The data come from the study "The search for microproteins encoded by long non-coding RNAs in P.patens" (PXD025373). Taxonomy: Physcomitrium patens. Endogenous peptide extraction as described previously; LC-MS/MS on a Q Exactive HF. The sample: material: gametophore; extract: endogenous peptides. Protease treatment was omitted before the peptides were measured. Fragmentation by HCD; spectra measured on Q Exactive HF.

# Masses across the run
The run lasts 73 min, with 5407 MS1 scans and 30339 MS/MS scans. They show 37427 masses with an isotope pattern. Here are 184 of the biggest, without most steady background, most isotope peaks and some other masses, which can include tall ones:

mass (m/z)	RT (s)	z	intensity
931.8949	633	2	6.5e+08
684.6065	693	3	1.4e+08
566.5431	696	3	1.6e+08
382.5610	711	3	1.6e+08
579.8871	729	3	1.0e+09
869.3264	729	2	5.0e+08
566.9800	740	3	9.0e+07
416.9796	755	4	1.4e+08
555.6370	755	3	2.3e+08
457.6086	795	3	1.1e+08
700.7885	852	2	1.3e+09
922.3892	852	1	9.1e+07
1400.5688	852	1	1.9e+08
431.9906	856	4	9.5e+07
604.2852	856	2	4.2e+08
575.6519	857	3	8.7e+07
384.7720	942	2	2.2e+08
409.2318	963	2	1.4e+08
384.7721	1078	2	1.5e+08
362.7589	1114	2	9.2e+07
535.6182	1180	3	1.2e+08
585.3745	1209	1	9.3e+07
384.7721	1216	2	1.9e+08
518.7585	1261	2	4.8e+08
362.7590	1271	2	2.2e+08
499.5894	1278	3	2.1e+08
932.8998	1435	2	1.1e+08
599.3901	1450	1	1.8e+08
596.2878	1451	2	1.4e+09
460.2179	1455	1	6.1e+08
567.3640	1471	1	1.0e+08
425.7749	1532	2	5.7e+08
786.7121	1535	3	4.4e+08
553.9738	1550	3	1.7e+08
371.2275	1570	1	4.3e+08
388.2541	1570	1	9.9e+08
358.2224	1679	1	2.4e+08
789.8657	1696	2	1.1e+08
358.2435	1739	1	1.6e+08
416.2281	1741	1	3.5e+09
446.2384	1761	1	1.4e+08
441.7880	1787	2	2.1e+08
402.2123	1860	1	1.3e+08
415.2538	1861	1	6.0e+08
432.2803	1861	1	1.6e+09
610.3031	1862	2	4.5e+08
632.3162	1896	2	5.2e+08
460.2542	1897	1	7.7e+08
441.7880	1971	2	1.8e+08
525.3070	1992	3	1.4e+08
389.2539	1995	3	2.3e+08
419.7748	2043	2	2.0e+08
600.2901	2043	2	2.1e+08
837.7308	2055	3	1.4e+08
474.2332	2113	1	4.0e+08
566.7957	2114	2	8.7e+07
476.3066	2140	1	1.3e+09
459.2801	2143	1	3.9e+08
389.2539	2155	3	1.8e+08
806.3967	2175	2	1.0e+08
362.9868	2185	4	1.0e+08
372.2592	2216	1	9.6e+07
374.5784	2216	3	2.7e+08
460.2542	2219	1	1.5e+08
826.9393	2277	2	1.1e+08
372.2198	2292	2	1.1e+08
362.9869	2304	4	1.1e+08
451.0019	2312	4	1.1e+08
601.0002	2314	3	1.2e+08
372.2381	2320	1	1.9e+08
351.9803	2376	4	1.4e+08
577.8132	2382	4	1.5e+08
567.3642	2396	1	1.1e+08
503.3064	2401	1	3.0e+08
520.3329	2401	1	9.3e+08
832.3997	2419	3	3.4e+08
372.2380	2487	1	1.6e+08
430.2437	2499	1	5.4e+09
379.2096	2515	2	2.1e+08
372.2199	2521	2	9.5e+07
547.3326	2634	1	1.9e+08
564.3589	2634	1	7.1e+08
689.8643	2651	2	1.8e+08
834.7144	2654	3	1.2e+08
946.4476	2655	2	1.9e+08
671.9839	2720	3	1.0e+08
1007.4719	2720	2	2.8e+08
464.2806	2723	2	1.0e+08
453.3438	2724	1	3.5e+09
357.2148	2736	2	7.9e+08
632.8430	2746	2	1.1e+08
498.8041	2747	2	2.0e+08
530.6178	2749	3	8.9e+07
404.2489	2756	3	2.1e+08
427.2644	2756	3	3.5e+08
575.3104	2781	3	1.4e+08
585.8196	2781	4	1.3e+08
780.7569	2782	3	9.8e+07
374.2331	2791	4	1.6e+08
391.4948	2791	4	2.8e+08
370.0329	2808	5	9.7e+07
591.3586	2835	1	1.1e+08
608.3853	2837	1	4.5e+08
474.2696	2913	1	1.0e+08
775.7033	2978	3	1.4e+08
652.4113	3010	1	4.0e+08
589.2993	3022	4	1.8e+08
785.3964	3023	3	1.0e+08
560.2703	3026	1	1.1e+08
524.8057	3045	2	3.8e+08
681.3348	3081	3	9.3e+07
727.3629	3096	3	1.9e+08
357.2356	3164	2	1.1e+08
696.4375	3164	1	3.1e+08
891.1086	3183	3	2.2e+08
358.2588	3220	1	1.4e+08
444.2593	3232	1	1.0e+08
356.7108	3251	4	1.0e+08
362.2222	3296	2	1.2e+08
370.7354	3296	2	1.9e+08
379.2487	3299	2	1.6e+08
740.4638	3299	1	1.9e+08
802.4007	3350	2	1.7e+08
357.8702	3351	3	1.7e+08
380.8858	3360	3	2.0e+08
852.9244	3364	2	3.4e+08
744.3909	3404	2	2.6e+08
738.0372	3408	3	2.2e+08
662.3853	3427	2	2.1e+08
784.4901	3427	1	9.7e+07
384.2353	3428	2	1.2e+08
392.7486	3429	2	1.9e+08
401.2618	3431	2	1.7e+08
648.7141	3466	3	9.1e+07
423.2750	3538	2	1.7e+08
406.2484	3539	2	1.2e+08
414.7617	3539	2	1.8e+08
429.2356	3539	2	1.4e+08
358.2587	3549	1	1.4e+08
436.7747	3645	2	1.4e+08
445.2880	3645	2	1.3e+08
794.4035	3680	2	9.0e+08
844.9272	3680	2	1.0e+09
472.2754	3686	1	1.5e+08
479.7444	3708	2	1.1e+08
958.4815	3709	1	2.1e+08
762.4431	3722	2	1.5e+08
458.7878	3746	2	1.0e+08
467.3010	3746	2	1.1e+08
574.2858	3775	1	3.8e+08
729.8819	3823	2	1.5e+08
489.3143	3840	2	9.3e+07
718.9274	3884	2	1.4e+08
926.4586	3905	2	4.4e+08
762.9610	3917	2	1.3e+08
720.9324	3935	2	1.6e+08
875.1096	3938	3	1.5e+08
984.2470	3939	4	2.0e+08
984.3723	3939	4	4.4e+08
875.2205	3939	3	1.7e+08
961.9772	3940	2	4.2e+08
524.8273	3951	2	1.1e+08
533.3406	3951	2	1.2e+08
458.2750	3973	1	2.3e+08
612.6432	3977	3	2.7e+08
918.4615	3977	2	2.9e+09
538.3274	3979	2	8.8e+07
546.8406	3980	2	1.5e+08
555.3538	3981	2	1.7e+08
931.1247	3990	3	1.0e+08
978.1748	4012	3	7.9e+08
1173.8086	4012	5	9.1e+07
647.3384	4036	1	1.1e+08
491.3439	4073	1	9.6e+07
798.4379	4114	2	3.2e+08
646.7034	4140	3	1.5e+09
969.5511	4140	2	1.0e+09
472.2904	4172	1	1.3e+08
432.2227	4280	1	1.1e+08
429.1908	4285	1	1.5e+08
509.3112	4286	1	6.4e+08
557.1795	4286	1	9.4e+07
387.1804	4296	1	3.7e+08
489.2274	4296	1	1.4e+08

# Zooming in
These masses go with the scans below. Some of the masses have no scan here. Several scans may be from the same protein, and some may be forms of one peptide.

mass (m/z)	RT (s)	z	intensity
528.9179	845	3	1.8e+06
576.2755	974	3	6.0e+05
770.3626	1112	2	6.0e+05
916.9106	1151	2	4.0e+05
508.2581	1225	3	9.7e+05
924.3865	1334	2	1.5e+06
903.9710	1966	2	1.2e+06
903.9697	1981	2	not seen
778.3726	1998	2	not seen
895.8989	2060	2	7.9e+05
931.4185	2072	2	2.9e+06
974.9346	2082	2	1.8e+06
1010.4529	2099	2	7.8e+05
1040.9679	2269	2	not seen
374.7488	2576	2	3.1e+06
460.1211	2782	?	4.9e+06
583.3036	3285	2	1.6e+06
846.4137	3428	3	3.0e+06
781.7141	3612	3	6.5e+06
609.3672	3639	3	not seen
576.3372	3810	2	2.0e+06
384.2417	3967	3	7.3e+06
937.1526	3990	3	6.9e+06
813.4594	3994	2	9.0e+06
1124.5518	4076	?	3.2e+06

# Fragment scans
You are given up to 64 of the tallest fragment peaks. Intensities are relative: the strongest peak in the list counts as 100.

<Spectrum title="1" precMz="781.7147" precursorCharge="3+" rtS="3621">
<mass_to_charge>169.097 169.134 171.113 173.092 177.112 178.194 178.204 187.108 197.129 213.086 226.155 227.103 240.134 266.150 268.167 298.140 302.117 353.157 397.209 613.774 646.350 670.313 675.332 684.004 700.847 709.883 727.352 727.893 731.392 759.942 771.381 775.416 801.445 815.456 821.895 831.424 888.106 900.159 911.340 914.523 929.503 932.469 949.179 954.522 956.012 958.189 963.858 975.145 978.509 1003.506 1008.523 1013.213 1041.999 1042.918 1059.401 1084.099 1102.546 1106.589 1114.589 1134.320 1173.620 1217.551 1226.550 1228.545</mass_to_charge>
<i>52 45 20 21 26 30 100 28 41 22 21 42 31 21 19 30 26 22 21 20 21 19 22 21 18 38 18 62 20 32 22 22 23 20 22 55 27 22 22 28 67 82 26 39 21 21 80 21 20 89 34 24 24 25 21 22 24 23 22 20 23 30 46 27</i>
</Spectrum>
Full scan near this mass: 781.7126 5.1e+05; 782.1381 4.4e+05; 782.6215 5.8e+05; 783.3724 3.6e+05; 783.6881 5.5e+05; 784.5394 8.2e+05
Proposed peptide: unknown
Part of the spectrum fits: GSHAPSGALDEFGIATGVEREEL (3+, m/z 781.38): 353.157: b4+; 675.332: y5+; 831.424: y7+; 932.469: y8+; 1003.506: y9+; 1226.550: b13+

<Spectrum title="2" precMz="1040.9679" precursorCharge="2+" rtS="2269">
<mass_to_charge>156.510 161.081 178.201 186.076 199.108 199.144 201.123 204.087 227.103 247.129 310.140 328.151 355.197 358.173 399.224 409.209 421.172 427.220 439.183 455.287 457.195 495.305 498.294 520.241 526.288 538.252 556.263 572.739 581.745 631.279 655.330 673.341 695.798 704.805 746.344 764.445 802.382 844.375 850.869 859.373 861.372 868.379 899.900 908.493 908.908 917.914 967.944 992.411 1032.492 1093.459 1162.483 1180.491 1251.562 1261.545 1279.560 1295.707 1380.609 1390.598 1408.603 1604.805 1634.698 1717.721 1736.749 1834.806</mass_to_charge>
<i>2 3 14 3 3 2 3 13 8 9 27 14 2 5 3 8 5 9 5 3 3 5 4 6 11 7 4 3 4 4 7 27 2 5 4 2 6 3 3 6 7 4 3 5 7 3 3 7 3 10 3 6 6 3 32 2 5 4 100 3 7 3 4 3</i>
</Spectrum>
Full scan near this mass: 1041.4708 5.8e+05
Proposed peptide: TSARSNEDMTSVEPETVVE
Est. probability: 99%
Alternatives: nothing close
Protein: TPX2 C-terminal domain-containing protein (PHYPA_027792, A0A2K1IIK0)
Assigned peaks: 199.108: internal EP-CO; 199.144: internal VV; 201.123: internal TV; 227.103: internal EP; 247.129: y2+; 310.140: internal PET-H2O; 328.151: internal PET; 427.220: internal PETV; 457.195: internal EPET; 526.288: internal PETVV; 581.745: b11-H2O++; 631.279: b12-H2O++; 655.330: y6-H2O+; 673.341: y6+; 695.798: b13-H2O++; 704.805: b13++; 746.344: b7+; 802.382: y7+; 859.373: b16-H2O++; 861.372: b8+; 868.379: b16++; 908.908: b17-H2O++; 917.914: b17++; 992.411: b9+; 1093.459: b10+; 1162.483: b11-H2O+; 1180.491: b11+; 1251.562: a12+; 1261.545: b12-H2O+; 1279.560: b12+; 1380.609: a13+; 1390.598: b13-H2O+; 1408.603: b13+; 1634.698: b15+; 1717.721: b16-H2O+; 1834.806: b17+

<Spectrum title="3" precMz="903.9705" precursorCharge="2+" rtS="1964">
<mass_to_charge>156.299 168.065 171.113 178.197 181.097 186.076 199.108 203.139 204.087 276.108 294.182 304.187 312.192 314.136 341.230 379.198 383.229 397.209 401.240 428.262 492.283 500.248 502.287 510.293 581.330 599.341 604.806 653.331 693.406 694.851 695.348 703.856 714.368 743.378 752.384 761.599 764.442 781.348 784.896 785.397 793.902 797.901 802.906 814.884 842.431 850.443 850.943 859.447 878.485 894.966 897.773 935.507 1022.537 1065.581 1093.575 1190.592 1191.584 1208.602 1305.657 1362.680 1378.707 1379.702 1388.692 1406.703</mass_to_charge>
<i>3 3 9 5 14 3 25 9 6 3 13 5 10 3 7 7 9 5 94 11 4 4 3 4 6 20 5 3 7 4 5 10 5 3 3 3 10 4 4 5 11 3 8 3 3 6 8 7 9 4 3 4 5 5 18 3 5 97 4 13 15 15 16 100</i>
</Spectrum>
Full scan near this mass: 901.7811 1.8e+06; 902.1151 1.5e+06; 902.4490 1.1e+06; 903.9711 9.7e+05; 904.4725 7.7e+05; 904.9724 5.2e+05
Proposed peptide: ALRSPPAANGSADPTPTLA
Est. probability: 99%
Alternatives: nothing close
Protein: ATP-dependent Clp protease proteolytic subunit (LOC112285972, A0A2K1K7Q7)
Assigned peaks: 171.113: internal PT-CO; 181.097: internal PT-H2O; 199.108: internal PT; 203.139: y2+; 294.182: internal PTL-H2O; 304.187: y3+; 312.192: internal PTL; 314.136: internal DPT; 341.230: b3+; 383.229: y4-H2O+; 397.209: internal PTPT; 401.240: y4+; 428.262: b4+; 502.287: y5+; 510.293: internal PTPTL; 581.330: y6-H2O+; 599.341: y6+; 604.806: b13++; 653.331: b14++; 693.406: b7+; 694.851: b15-H2O++; 695.348: b15-NH3++; 703.856: b15++; 714.368: y7+; 743.378: b16-H2O++; 752.384: b16++; 764.442: b8+; 793.902: b17-H2O++; 802.906: b17++; 850.443: b18-H2O++; 850.943: b18-NH3++; 859.447: b18++; 878.485: b9+; 894.966: prec-H2O++; 935.507: b10+; 1022.537: b11+; 1065.581: a12+; 1093.575: b12+; 1190.592: b13-H2O+; 1191.584: b13-NH3+; 1208.602: b13+; 1305.657: b14+; 1378.707: a15+; 1379.702: a15+ isotope; 1388.692: b15-H2O+; 1406.703: b15+

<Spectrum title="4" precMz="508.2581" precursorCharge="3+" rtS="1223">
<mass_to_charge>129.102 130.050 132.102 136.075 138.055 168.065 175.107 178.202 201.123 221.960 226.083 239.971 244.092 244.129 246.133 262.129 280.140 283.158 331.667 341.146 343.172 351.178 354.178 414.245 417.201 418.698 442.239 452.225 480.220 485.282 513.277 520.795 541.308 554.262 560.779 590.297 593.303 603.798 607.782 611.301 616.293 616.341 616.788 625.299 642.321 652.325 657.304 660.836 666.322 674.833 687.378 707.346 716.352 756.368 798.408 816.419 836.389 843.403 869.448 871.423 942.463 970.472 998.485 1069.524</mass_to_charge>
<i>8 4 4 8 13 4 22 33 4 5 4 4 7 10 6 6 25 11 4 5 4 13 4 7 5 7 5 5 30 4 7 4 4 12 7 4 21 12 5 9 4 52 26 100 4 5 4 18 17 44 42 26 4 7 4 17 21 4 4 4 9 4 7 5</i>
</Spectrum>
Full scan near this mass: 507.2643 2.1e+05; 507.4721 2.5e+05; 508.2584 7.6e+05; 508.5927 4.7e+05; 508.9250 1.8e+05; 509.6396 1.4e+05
Proposed peptide: AAHAEINEAGREVVG
Est. probability: 99%
Alternatives: nothing close
Protein: Ovalbumin (SERPINB14, P01012, Gallus gallus), a common contaminant
Assigned peaks: 175.107: y2+; 226.083: internal NE-H2O; 244.092: internal NE; 262.129: b3-H2O+; 280.140: b3+; 343.172: internal GRE; 351.178: b4+; 354.178: b7++; 418.698: b8++; 442.239: internal GREV; 452.225: a5+; 480.220: b5+; 513.277: y10-H2O++; 541.308: y5-H2O+; 560.779: b11++; 593.303: b6+; 616.293: b12-H2O++; 616.341: y6+; 616.788: b12-NH3++; 625.299: b12++; 666.322: b13-NH3++; 674.833: b13++; 687.378: y7+; 707.346: b7+; 798.408: y8-H2O+; 816.419: y8+; 836.389: b8+

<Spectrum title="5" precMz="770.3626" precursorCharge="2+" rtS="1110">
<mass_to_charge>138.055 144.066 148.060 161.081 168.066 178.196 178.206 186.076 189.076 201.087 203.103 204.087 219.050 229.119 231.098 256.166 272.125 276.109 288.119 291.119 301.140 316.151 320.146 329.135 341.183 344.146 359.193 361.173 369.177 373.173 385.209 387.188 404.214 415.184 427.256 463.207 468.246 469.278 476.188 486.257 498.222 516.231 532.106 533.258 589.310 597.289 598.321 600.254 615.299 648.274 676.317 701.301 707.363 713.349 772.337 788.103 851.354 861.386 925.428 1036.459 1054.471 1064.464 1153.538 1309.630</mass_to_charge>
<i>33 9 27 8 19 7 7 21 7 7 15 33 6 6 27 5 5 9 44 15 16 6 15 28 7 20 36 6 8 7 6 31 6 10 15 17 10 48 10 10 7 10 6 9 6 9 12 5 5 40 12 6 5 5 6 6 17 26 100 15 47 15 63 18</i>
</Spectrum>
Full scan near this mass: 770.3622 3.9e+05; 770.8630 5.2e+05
Proposed peptide: TEGVVEPDDEPPQK
Est. probability: 99%
Alternatives: nothing close
Protein: STI1 domain-containing protein (LOC112272981, A0A7I4C320)
Assigned peaks: 203.103: a2+; 229.119: internal VE; 231.098: b2+; 256.166: internal GVV; 288.119: b3+; 359.193: a4+; 369.177: b4-H2O+; 385.209: internal EGVV; 387.188: b4+; 468.246: b5-H2O+; 469.278: y4+; 486.257: b5+; 597.289: b6-H2O+; 598.321: y5+; 615.299: b6+; 713.349: y6+; 925.428: y8+; 1036.459: y9-H2O+; 1054.471: y9+; 1153.538: y10+; 1309.630: y12+

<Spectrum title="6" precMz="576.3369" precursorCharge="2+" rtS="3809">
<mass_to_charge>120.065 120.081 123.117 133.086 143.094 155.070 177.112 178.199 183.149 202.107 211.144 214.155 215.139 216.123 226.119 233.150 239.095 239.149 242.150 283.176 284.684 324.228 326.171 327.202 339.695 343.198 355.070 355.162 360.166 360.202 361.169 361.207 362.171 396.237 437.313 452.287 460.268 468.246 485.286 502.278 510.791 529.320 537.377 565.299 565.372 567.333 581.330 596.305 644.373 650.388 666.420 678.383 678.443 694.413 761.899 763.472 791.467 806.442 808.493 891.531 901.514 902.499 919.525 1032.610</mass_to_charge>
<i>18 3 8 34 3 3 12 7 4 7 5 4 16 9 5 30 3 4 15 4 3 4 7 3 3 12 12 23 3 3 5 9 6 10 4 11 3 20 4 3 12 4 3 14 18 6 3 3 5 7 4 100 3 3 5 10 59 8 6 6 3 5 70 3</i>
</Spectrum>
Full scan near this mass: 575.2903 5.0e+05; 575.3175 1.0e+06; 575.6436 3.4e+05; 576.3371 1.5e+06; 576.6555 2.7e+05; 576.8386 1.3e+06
Proposed peptide: LPQEPLIQLT
Est. probability: 98%
Alternatives: nothing close
Protein: alpha-glucosidase (LOC112275118, A0A2K1L2X1)
Assigned peaks: 120.065: y1+; 183.149: a2+; 211.144: b2+; 214.155: internal IQ-CO; 215.139: y2-H2O+; 226.119: internal PQ; 233.150: y2+; 242.150: internal IQ; 324.228: internal PLI; 343.198: y3-H2O+; 355.162: internal PQE; 361.207: y3+; 452.287: internal PLIQ; 468.246: b4+; 565.299: b5+; 565.372: internal PLIQL; 567.333: prec-H2O++; 650.388: a6+; 666.420: y6-H2O+; 678.383: b6+; 763.472: a7+; 791.467: b7+; 891.531: a8+; 901.514: b8-H2O+; 902.499: b8-NH3+; 919.525: b8+; 1032.610: b9+

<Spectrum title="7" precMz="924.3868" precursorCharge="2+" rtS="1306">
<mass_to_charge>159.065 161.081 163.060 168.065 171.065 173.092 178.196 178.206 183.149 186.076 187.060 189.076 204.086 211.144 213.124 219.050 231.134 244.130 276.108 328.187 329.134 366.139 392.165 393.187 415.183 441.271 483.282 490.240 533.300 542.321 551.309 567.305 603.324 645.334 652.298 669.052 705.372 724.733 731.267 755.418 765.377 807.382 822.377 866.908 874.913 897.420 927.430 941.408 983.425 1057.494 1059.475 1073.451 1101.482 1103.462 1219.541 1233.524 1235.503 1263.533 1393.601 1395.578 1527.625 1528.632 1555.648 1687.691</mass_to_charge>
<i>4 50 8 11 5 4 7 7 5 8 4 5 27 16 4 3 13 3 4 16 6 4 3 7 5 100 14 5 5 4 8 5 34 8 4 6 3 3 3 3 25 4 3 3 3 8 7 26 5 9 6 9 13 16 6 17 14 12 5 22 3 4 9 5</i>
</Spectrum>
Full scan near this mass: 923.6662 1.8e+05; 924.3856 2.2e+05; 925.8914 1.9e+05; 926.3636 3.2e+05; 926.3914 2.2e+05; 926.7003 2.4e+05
Proposed peptide: unassigned

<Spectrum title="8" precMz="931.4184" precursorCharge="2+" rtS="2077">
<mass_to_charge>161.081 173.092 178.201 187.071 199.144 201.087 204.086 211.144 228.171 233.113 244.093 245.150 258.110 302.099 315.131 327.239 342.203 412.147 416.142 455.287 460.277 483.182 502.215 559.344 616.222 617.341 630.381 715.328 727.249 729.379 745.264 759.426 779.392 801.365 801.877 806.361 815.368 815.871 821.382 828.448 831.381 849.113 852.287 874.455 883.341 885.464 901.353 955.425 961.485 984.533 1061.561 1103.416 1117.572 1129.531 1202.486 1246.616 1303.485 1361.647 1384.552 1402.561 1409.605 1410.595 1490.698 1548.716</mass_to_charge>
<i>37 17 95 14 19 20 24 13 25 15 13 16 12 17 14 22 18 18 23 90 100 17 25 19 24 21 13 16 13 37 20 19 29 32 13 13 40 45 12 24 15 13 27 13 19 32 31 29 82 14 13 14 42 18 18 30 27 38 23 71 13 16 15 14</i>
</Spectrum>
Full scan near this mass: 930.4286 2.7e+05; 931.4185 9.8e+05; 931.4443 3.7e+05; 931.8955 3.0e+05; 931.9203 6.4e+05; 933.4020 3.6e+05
Proposed peptide: AEGGGEDEGVSDEAVKVVD
Est. probability: 99%
Alternatives: nothing close
Protein: TCTP domain-containing protein (LOC112295590, A9RWX8)
Assigned peaks: 173.092: a2+; 187.071: internal EG; 199.144: internal VV; 201.087: b2+; 228.171: internal VK; 233.113: y2+; 244.093: internal EGG; 258.110: b3+; 302.099: internal GED; 315.131: b4+; 327.239: internal VKV; 460.277: y4+; 483.182: b6-H2O+; 559.344: y5+; 616.222: b7+; 630.381: y6+; 727.249: b8-H2O+; 745.264: b8+; 759.426: y7+; 806.361: b17-H2O++; 815.368: b17++; 815.871: b17++ isotope; 831.381: y17++; 874.455: y8+; 883.341: b10-H2O+; 901.353: b10+; 961.485: y9+; 1103.416: b12+; 1117.572: y11+; 1246.616: y12+; 1303.485: b14+; 1361.647: y13+; 1384.552: b15-H2O+; 1402.561: b15+; 1490.698: y14+

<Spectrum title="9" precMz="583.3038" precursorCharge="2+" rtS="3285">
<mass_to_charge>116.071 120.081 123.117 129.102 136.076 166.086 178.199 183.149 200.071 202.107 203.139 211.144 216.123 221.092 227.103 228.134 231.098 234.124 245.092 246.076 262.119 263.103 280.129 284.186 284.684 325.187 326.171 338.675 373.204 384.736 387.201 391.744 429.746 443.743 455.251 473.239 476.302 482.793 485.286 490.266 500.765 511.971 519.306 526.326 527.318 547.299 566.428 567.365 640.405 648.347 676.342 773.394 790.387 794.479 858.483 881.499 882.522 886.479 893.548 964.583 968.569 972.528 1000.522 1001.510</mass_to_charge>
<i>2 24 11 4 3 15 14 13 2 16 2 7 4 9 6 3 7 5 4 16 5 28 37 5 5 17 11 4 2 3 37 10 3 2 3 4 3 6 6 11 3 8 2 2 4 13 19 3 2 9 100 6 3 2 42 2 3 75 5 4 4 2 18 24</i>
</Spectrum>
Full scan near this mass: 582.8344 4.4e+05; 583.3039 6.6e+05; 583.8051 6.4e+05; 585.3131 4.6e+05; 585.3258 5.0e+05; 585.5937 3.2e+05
Proposed peptide: YRGGLEPINF
Est. probability: 90%
Alternatives: nothing close
Protein: Ovalbumin (SERPINB14, P01012, Gallus gallus), a common contaminant
Assigned peaks: 120.081: imm. F; 136.076: imm. Y; 166.086: y1+; 183.149: internal PI-CO; 211.144: internal PI; 227.103: internal EP; 228.134: internal IN; 262.119: y2-H2O+; 263.103: y2-NH3+; 280.129: y2+; 325.187: internal PIN; 338.675: b6++; 387.201: b7++; 443.743: b8++; 473.239: y4-NH3+; 490.266: y4+; 500.765: b9++; 519.306: a5+; 547.299: b5+; 648.347: a6+; 676.342: b6+; 773.394: b7+; 858.483: a8+; 886.479: b8+; 972.528: a9+; 1000.522: b9+

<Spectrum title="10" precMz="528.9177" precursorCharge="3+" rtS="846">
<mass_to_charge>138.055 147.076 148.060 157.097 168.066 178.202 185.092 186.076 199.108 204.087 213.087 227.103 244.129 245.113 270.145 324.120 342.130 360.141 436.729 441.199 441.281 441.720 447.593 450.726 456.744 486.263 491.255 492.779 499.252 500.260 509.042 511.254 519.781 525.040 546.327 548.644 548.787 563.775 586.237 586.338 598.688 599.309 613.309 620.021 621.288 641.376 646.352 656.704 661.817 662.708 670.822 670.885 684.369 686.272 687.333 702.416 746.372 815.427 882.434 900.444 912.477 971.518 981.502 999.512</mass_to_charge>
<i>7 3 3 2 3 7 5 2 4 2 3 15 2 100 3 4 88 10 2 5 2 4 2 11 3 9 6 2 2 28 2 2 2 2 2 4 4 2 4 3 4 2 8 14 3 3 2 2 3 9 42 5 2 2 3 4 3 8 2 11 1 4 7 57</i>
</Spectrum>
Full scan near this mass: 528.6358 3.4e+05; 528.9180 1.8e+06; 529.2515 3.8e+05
Proposed peptide: SPKKGDASEVPEDPE
Est. probability: 99%
Alternatives: nothing close
Protein: Uncharacterized protein (LOC112278441, A0A2K1IB11)
Assigned peaks: 148.060: y1+; 157.097: b3++; 185.092: b2+; 213.087: internal DP; 227.103: y2-H2O+; 245.113: y2+; 342.130: y3-H2O+; 360.141: y3+; 441.199: internal VPED; 441.281: b4+; 441.720: b9-H2O++; 450.726: b9++; 491.255: b10-H2O++; 500.260: b10++; 548.787: b11++; 586.237: y5+; 613.309: b12++; 661.817: b13-H2O++; 670.822: b13++; 684.369: b7+; 882.434: b9-H2O+; 900.444: b9+; 971.518: a10+; 981.502: b10-H2O+; 999.512: b10+

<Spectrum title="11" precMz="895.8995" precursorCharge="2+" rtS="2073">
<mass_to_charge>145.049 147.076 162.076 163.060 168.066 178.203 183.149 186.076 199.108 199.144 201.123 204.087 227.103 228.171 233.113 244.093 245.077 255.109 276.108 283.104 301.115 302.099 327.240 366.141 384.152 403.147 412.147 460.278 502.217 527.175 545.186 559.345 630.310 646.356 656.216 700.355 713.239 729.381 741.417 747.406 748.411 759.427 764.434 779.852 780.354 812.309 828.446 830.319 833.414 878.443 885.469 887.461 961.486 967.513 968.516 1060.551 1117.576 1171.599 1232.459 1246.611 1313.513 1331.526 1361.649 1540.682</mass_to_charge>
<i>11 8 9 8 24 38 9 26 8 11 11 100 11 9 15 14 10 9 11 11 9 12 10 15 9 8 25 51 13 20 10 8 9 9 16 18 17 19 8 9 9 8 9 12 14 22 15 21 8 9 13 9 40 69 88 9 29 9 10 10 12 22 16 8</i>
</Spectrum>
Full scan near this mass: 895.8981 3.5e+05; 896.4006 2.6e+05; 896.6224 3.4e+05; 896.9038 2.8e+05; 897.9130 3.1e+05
Relative to scan 8, this peptide measures about 71.04 Da lighter. Shared peaks include that scan's y2+, y4+, y5+, y7+, y9+, y11+, y12+ and y13+. Shifted by that mass: that scan's b4+ to 244.093 (b3+ here), b7+ to 545.186 (b6+ here), b10+ to 830.319 (b9+ here), b14+ to 1232.459 (b13+ here), b15+ to 1331.526 (b14+ here).
Proposed peptide: EGGGEDEGVSDEAVKVVD
Est. probability: 99%
Alternatives: nothing close
Protein: TCTP domain-containing protein (LOC112295590, A9RWX8)
Assigned peaks: 233.113: y2+; 244.093: b3+; 283.104: b4-H2O+; 301.115: b4+; 302.099: internal GED; 327.240: internal VKV; 403.147: internal SDEA; 412.147: b5-H2O+; 460.278: y4+; 527.175: b6-H2O+; 545.186: b6+; 559.345: y5+; 656.216: b7-H2O+; 713.239: b8-H2O+; 741.417: y7-H2O+; 759.427: y7+; 779.852: b16++; 780.354: b16++ isotope; 812.309: b9-H2O+; 830.319: b9+; 961.486: y9+; 1060.551: y10+; 1117.576: y11+; 1232.459: b13+; 1246.611: y12+; 1313.513: b14-H2O+; 1331.526: b14+; 1361.649: y13+; 1540.682: b16-H2O+

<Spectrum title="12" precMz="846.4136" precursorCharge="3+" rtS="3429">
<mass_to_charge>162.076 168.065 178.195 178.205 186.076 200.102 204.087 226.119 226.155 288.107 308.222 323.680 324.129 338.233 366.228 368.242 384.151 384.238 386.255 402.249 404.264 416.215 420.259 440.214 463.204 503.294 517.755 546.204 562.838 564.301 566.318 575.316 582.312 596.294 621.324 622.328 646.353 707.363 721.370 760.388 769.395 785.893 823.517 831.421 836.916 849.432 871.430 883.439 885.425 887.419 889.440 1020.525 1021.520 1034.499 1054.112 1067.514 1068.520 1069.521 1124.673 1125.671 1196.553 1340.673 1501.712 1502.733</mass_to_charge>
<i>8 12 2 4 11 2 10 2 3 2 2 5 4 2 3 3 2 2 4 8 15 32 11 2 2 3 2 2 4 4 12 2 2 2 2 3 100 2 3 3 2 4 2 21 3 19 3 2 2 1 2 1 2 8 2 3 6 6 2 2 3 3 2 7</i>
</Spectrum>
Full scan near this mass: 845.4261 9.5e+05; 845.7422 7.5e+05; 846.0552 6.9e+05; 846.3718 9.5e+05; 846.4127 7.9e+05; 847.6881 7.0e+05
Proposed peptide: no peptide assigned

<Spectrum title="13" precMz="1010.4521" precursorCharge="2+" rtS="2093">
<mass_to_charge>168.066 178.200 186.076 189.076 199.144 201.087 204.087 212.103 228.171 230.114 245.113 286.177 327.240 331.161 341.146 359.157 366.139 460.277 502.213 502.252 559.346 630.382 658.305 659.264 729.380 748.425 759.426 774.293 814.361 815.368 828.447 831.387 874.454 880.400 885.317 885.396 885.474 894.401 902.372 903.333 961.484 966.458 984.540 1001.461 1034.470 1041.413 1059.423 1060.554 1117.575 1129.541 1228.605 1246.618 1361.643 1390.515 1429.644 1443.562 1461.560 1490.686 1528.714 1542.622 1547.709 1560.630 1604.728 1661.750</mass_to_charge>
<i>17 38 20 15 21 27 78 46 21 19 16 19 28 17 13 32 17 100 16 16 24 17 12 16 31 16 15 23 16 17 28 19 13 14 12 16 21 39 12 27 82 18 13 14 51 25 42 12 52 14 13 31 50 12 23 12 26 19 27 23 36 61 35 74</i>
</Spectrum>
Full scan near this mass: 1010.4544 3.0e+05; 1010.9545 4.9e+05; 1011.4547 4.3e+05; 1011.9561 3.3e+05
Against scan 8, the neutral mass is about 158.07 Da heavier. The peaks in common include scan 8's y7+, y8+, y9+, y11+, y12+, y13+, y14+ and y17++. Moved by the same mass: scan 8's b2+ to 359.157 (b4+ here), b7+ to 774.293 (b9+ here), b8+ to 903.333 (b10+ here), b10+ to 1059.423 (b12+ here), b14+ to 1461.560 (b16+ here).
Proposed peptide: ASAEGGGEDEGVSDEAVKVVD
Est. probability: 99%
Alternatives: nothing close
Protein: TCTP domain-containing protein (LOC112295590, A9RWX8)
Assigned peaks: 199.144: internal VV; 201.087: internal AE; 212.103: b3-H2O+; 228.171: internal VK; 230.114: b3+; 327.240: internal VKV; 331.161: a4+; 341.146: b4-H2O+; 359.157: b4+; 460.277: y4+; 559.346: y5+; 630.382: y6+; 659.264: b8+; 759.426: y7+; 774.293: b9+; 831.387: y17++; 874.454: y8+; 885.317: b10-H2O+; 885.396: b19-H2O++; 894.401: b19++; 903.333: b10+; 961.484: y9+; 1041.413: b12-H2O+; 1059.423: b12+; 1060.554: y10+; 1117.575: y11+; 1228.605: y12-H2O+; 1246.618: y12+; 1361.643: y13+; 1390.515: b15+; 1443.562: b16-H2O+; 1461.560: b16+; 1490.686: y14+; 1542.622: b17-H2O+; 1547.709: y15+; 1560.630: b17+; 1604.728: y16+; 1661.750: y17+

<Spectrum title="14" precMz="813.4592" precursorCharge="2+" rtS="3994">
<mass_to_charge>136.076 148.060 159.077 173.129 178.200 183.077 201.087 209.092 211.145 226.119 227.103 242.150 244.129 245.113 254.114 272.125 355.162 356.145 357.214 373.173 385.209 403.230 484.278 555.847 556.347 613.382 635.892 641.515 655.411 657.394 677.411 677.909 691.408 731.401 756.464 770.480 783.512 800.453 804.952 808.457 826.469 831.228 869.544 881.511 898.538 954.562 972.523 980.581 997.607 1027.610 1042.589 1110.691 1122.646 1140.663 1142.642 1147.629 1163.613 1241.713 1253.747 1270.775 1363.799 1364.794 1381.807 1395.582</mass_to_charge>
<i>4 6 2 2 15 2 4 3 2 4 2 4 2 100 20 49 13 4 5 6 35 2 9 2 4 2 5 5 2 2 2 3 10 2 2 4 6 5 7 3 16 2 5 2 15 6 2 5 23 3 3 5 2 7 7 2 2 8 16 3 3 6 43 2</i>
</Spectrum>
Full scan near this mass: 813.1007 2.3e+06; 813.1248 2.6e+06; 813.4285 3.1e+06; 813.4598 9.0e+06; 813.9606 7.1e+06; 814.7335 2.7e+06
Proposed peptide: (+42.01)-ASAIVDKVKSVIQPE
Est. probability: 99%
Alternatives: nothing close
Protein: Methanethiol oxidase (LOC112288655, A9RIT9)
Assigned peaks: 148.060: y1+; 159.077: internal SA; 183.077: b2-H2O+; 201.087: b2+; 226.119: internal QP; 227.103: y2-H2O+; 242.150: internal IQ; 244.129: a3+; 245.113: y2+; 254.114: b3-H2O+; 272.125: b3+; 355.162: y3-H2O+; 356.145: y3-NH3+; 357.214: a4+; 373.173: y3+; 385.209: b4+; 484.278: b5+; 691.408: b13++; 800.453: y7+; 804.952: prec-NH3++; 808.457: b8-H2O+; 826.469: b8+; 881.511: y8-H2O+; 954.562: b9+; 1027.610: y9+; 1122.646: b11-H2O+; 1140.663: b11+; 1142.642: y10+; 1241.713: y11+; 1253.747: b12+; 1363.799: b13-H2O+; 1381.807: b13+

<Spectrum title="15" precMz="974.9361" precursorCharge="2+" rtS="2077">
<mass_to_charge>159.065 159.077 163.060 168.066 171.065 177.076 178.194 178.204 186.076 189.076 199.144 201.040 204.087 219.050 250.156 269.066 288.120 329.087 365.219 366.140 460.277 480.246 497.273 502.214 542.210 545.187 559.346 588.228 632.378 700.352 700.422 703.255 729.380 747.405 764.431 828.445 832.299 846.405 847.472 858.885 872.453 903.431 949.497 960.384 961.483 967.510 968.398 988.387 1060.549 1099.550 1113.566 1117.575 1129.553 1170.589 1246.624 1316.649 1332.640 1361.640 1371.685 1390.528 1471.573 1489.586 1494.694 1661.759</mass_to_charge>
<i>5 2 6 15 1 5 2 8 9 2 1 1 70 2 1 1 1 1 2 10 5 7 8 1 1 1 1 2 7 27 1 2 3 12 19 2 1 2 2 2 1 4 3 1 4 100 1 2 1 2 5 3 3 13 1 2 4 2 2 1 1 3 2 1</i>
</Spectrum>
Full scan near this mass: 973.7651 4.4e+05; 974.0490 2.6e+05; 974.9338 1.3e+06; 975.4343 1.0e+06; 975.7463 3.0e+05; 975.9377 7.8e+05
Compared with scan 13, this peptide measures about 71.03 Da lighter. Shared peaks include scan 13's y4+, y5+, y9+, y10+, y11+, y12+, y13+ and y17+. Moved by the same mass: scan 13's b3+ to 159.077 (b2+ here), b4+ to 288.120 (b3+ here), b8+ to 588.228 (b7+ here), b9+ to 703.255 (b8+ here), b10+ to 832.299 (b9+ here).
Proposed peptide: SAEGGGEDEGVSDEAVKVVD
Est. probability: 90%
Alternatives: nothing close
Protein: TCTP domain-containing protein (LOC112295590, A9RWX8)
Assigned peaks: 159.077: b2+; 288.120: b3+; 460.277: y4+; 559.346: y5+; 588.228: b7+; 703.255: b8+; 832.299: b9+; 858.885: b18++; 961.483: y9+; 988.387: b11+; 1060.549: y10+; 1117.575: y11+; 1246.624: y12+; 1361.640: y13+; 1390.528: b15+; 1471.573: b16-H2O+; 1489.586: b16+; 1661.759: y17+

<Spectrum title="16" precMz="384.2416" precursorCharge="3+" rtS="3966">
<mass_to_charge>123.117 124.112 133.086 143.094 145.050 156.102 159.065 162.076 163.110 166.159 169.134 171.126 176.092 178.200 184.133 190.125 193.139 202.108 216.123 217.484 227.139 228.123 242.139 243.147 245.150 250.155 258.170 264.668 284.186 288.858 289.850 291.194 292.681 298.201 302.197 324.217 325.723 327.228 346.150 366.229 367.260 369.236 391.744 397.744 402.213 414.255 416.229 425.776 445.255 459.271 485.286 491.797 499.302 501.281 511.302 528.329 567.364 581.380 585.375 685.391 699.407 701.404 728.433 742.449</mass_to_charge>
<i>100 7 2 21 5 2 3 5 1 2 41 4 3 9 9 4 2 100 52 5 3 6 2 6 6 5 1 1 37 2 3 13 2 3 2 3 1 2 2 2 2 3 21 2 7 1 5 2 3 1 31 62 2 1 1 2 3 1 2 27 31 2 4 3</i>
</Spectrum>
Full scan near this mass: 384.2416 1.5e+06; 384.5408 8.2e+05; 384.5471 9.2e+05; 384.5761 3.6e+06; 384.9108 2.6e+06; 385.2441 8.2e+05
Proposed peptide: unassigned

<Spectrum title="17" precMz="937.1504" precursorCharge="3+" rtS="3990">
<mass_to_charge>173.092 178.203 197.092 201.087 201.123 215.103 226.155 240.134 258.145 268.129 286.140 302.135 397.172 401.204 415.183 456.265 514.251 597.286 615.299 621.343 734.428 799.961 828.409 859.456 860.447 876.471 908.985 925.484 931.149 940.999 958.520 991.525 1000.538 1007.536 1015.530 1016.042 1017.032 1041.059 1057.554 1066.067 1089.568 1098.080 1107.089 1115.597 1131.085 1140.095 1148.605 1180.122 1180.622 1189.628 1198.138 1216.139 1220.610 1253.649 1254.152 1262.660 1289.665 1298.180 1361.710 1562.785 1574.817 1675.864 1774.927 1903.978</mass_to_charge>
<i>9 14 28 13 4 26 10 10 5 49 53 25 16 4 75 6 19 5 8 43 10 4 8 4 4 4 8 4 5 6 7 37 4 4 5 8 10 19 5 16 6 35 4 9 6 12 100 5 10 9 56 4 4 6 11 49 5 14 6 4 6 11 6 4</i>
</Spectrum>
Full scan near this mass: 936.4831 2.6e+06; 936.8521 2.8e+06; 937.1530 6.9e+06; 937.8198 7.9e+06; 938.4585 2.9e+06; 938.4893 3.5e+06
Proposed peptide: (+42.01)-ATAEVTNVTEYEELARQKLPKMVF
Est. probability: 90%
Alternatives: nothing close
Protein: (S)-2-hydroxy-acid oxidase (LOC112275230, A9RJ44)
Assigned peaks: 173.092: internal TA; 197.092: b2-H2O+; 201.087: internal AE; 201.123: internal VT; 215.103: b2+; 226.155: internal PK; 258.145: a3+; 268.129: b3-H2O+; 286.140: b3+; 302.135: internal TAE; 397.172: b4-H2O+; 401.204: internal TAEV; 415.183: b4+; 456.265: internal PKMV; 514.251: b5+; 597.286: b6-H2O+; 615.299: b6+; 621.343: y5+; 734.428: y6+; 828.409: b8+; 876.471: y14++; 931.149: prec-H2O+++; 940.999: y15++; 991.525: y16++; 1041.059: y17++; 1089.568: y18-NH3++; 1098.080: y18++; 1140.095: y19-NH3++; 1148.605: y19++; 1189.628: y20-NH3++; 1198.138: y20++; 1253.649: y21-H2O++; 1254.152: y21-NH3++; 1262.660: y21++; 1289.665: y22-NH3++; 1298.180: y22++

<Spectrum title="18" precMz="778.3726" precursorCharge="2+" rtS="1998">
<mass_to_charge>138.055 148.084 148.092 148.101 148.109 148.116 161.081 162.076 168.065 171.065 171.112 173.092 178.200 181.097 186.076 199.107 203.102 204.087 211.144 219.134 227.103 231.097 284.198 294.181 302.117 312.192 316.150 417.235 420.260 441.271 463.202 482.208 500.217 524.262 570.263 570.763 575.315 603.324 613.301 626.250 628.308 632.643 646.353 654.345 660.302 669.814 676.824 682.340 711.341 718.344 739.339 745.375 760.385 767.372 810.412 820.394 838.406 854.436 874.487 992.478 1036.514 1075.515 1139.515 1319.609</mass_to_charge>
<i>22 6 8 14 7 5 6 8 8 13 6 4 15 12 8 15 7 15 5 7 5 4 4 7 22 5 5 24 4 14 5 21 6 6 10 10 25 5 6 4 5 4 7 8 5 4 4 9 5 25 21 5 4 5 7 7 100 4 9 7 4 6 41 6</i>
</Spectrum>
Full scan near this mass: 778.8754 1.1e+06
Proposed peptide: ASSGEGHLVPGM(+15.99)PTIS
Est. probability: 90%
Alternatives: nothing close
Protein: Expansin (LOC112285885, A0A7I4EGB3)
Assigned peaks: 219.134: y2+; 294.181: internal PTI-H2O; 302.117: internal PGM(+15.99); 312.192: internal PTI; 417.235: y4+; 500.217: internal PGM(+15.99)PT; 570.263: b12++; 570.763: b12++ isotope; 613.301: internal PGM(+15.99)PTI; 626.250: b7+; 654.345: y7-CH4SO+; 660.302: b14-H2O++; 711.341: a8+; 718.344: y7+; 739.339: b8+; 810.412: a9+; 820.394: b9-H2O+; 838.406: b9+; 992.478: b11+; 1075.515: b12-CH4SO+; 1139.515: b12+; 1319.609: b14-H2O+

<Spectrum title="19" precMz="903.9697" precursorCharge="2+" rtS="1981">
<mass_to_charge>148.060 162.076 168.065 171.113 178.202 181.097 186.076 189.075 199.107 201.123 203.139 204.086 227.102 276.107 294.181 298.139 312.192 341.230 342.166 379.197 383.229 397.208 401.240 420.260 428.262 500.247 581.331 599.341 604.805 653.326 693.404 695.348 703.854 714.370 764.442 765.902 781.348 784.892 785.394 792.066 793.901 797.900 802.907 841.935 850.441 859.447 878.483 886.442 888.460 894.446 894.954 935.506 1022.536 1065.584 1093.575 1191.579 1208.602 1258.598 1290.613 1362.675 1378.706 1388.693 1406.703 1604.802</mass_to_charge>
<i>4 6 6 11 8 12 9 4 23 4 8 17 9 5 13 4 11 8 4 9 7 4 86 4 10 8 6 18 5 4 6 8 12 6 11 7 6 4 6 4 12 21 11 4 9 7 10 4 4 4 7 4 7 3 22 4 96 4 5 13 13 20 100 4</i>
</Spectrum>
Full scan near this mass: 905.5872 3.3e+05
The same precursor as scan 3 and at about the same time. Shared peaks include scan 3's b15+, b15++, b17++, b18++, y2+, y4+, y6+ and y7+.
Proposed peptide: ALRSPPAANGSADPTPTLA
Est. probability: 99%
Alternatives: nothing close
Protein: ATP-dependent Clp protease proteolytic subunit (LOC112285972, A0A2K1K7Q7)
Assigned peaks: 171.113: internal PT-CO; 181.097: internal PT-H2O; 199.107: internal PT; 203.139: y2+; 294.181: internal PTL-H2O; 312.192: internal PTL; 341.230: b3+; 383.229: y4-H2O+; 397.208: internal PTPT; 401.240: y4+; 428.262: b4+; 581.331: y6-H2O+; 599.341: y6+; 604.805: b13++; 653.326: b14++; 693.404: b7+; 695.348: b15-NH3++; 703.854: b15++; 714.370: y7+; 764.442: b8+; 793.901: b17-H2O++; 802.907: b17++; 850.441: b18-H2O++; 859.447: b18++; 878.483: b9+; 935.506: b10+; 1022.536: b11+; 1065.584: a12+; 1093.575: b12+; 1191.579: b13-NH3+; 1208.602: b13+; 1378.706: a15+; 1388.693: b15-H2O+; 1406.703: b15+; 1604.802: b17+

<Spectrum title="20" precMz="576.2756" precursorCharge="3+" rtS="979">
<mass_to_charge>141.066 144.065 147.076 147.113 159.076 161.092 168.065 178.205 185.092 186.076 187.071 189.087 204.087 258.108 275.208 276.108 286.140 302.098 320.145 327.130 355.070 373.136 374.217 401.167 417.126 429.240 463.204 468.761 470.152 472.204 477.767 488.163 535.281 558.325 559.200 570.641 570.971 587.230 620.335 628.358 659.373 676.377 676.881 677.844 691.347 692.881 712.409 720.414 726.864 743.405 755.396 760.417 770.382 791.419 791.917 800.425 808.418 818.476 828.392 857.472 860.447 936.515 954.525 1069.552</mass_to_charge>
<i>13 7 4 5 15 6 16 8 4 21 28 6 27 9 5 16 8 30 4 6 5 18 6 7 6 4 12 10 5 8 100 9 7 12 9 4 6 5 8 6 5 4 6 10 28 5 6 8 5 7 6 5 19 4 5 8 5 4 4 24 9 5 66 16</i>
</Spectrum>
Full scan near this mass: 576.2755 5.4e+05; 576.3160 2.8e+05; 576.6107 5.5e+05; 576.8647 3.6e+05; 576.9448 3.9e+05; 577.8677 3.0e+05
Proposed peptide: ADDADAVDPPTTPGEKK
Est. probability: 99%
Alternatives: nothing close
Protein: valine--tRNA ligase (LOC112278015, A0A2K1L0W1)
Assigned peaks: 147.113: y1+; 159.076: a2+; 187.071: b2+; 258.108: internal ADA; 275.208: y2+; 286.140: internal DAV; 302.098: b3+; 373.136: b4+; 401.167: internal DAVD; 417.126: internal DDAD; 429.240: y8++; 468.761: y9-H2O++; 470.152: b5-H2O+; 477.767: y9++; 488.163: b5+; 535.281: y10++; 558.325: y5+; 559.200: b6+; 620.335: y12++; 659.373: y6+; 677.844: y13++; 760.417: y7+; 828.392: y16++; 857.472: y8+; 936.515: y9-H2O+; 954.525: y9+; 1069.552: y10+

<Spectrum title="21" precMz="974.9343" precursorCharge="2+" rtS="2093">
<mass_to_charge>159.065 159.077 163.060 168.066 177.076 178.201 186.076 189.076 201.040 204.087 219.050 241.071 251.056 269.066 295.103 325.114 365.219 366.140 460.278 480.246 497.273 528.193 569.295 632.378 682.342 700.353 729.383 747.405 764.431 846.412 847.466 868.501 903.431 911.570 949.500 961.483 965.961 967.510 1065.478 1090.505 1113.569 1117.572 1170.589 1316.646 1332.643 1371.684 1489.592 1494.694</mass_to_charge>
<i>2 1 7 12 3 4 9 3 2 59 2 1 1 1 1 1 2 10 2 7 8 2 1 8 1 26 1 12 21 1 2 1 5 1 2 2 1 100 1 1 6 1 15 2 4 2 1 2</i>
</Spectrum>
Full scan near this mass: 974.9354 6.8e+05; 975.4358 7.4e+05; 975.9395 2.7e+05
The same precursor as scan 15 and at about the same time. Recurring here: scan 15's b2+, b16+, y4+, y9+ and y11+.
Proposed peptide: SAEGGGEDEGVSDEAVKVVD
Est. probability: 60%
Alternatives: nothing close
Protein: TCTP domain-containing protein (LOC112295590, A9RWX8), if the peptide is right
Assigned peaks: 159.077: b2+; 460.278: y4+; 961.483: y9+; 1117.572: y11+; 1489.592: b16+

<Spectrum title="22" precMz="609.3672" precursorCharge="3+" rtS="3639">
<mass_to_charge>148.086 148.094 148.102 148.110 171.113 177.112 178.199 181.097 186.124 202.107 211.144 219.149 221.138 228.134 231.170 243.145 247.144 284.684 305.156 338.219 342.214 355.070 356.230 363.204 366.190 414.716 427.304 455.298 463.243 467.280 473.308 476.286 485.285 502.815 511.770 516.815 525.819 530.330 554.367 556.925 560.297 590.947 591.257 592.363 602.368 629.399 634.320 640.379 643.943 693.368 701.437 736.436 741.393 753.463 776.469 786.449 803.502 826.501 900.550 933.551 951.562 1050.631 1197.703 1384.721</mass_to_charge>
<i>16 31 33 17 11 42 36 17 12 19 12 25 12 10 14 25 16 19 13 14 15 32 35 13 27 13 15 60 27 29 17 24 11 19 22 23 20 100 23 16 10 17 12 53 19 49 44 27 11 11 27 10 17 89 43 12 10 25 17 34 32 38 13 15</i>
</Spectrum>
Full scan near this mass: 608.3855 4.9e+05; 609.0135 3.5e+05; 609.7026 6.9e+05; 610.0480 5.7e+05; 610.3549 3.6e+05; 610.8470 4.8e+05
Proposed peptide: LNNKVALPTVFVGGKLVG
Est. probability: 99%
Alternatives: nothing close
Protein: Glutaredoxin domain-containing protein (LOC112276256, A0A2K1L2P0)
Assigned peaks: 228.134: b2+; 243.145: internal GGK; 342.214: internal NKV; 356.230: internal GGKL; 467.280: b9-H2O++; 473.308: y5+; 476.286: b9++; 516.815: b10-H2O++; 525.819: b10++; 530.330: y6+; 629.399: y7+; 640.379: b6+; 736.436: b7-NH3+; 753.463: b7+; 776.469: y8+; 826.501: b16++; 933.551: b9-H2O+; 951.562: b9+; 1050.631: b10+; 1197.703: b11+

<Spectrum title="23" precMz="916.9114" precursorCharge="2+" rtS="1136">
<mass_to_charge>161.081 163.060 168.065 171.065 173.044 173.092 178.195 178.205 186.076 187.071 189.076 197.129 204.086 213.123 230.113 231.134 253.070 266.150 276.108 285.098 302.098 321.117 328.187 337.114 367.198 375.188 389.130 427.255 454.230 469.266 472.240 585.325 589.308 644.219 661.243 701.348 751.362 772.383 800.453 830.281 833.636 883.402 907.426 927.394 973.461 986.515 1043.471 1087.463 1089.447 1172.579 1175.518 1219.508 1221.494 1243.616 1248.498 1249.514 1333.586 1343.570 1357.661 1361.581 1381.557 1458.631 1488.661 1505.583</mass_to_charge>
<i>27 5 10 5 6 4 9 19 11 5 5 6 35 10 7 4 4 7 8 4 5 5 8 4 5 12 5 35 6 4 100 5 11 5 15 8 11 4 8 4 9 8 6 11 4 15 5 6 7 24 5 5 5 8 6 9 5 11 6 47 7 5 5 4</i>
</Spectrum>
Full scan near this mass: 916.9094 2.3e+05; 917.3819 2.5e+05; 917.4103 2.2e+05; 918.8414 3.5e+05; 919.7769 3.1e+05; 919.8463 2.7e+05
Proposed peptide: DADSSNAGEADSKLPPATS
Est. probability: 99%
Alternatives: nothing close
Protein: Peroxidase (LOC112276077, A0A2K1IIG7)
Assigned peaks: 173.092: internal AT; 187.071: b2+; 266.150: internal PPA; 302.098: b3+; 367.198: internal PPAT; 375.188: y4+; 389.130: b4+; 454.230: y5-H2O+; 472.240: y5+; 585.325: y6+; 644.219: b7-NH3+; 661.243: b7+; 800.453: y8+; 830.281: b9-NH3+; 986.515: y10+; 1172.579: y12+; 1243.616: y13+; 1248.498: b13+; 1333.586: a14+; 1343.570: b14-H2O+; 1357.661: y14+; 1361.581: b14+; 1458.631: b15+

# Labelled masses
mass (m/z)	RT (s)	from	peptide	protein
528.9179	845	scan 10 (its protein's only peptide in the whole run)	SPKKGDASEVPEDPE	Uncharacterized protein (A0A2K1IB11) (rests on one peptide)
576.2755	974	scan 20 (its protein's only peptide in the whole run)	ADDADAVDPPTTPGEKK	valine--tRNA ligase (A0A2K1L0W1) (rests on one peptide)
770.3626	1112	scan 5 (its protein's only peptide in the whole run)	TEGVVEPDDEPPQK	STI1 domain-containing protein (A0A7I4C320) (rests on one peptide)
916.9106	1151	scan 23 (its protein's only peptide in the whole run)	DADSSNAGEADSKLPPATS	Peroxidase (A0A2K1IIG7) (rests on one peptide)
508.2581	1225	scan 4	AAHAEINEAGREVVG	SERPINB14 of Gallus gallus, a contaminant
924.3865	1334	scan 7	not assigned	-
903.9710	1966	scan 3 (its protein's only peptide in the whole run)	ALRSPPAANGSADPTPTLA	ATP-dependent Clp protease proteolytic subunit (A0A2K1K7Q7) (rests on one peptide)
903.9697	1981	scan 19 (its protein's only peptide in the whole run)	ALRSPPAANGSADPTPTLA	ATP-dependent Clp protease proteolytic subunit (A0A2K1K7Q7) (rests on one peptide)
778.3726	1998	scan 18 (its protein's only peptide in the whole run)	ASSGEGHLVPGM(+15.99)PTIS	Expansin (A0A7I4EGB3) (rests on one peptide)
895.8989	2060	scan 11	EGGGEDEGVSDEAVKVVD	TCTP domain-containing protein (A9RWX8)
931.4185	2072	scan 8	AEGGGEDEGVSDEAVKVVD	TCTP domain-containing protein (A9RWX8)
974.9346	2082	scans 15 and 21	SAEGGGEDEGVSDEAVKVVD	TCTP domain-containing protein (A9RWX8)
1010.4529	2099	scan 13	ASAEGGGEDEGVSDEAVKVVD	TCTP domain-containing protein (A9RWX8)
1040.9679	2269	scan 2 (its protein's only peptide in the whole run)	TSARSNEDMTSVEPETVVE	TPX2 C-terminal domain-containing protein (A0A2K1IIK0) (rests on one peptide)
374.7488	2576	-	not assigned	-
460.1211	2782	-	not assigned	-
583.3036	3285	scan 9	YRGGLEPINF	SERPINB14 of Gallus gallus, a contaminant
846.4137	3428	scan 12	not assigned	-
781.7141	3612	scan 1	not assigned	-
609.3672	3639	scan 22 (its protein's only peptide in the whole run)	LNNKVALPTVFVGGKLVG	Glutaredoxin domain-containing protein (A0A2K1L2P0) (rests on one peptide)
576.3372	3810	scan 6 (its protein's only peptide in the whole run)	LPQEPLIQLT	alpha-glucosidase (A0A2K1L2X1) (rests on one peptide)
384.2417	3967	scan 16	not assigned	-
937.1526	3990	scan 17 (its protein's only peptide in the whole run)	(+42.01)-ATAEVTNVTEYEELARQKLPKMVF	(S)-2-hydroxy-acid oxidase (A9RJ44) (rests on one peptide)
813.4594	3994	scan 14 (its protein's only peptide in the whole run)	(+42.01)-ASAIVDKVKSVIQPE	Methanethiol oxidase (A9RIT9) (rests on one peptide)
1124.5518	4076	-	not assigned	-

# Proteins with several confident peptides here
- Scans 4 and 9: 2 peptides of Ovalbumin (SERPINB14, P01012, Gallus gallus), a common contaminant. These scans cover residues 126-135 and 330-344 of its 386 residues.
- Scans 8, 11, 13 and 15: 4 peptides of TCTP domain-containing protein (LOC112295590, A9RWX8). These scans cover residues 51-71 of its 170 residues. Scan 21 may belong here too.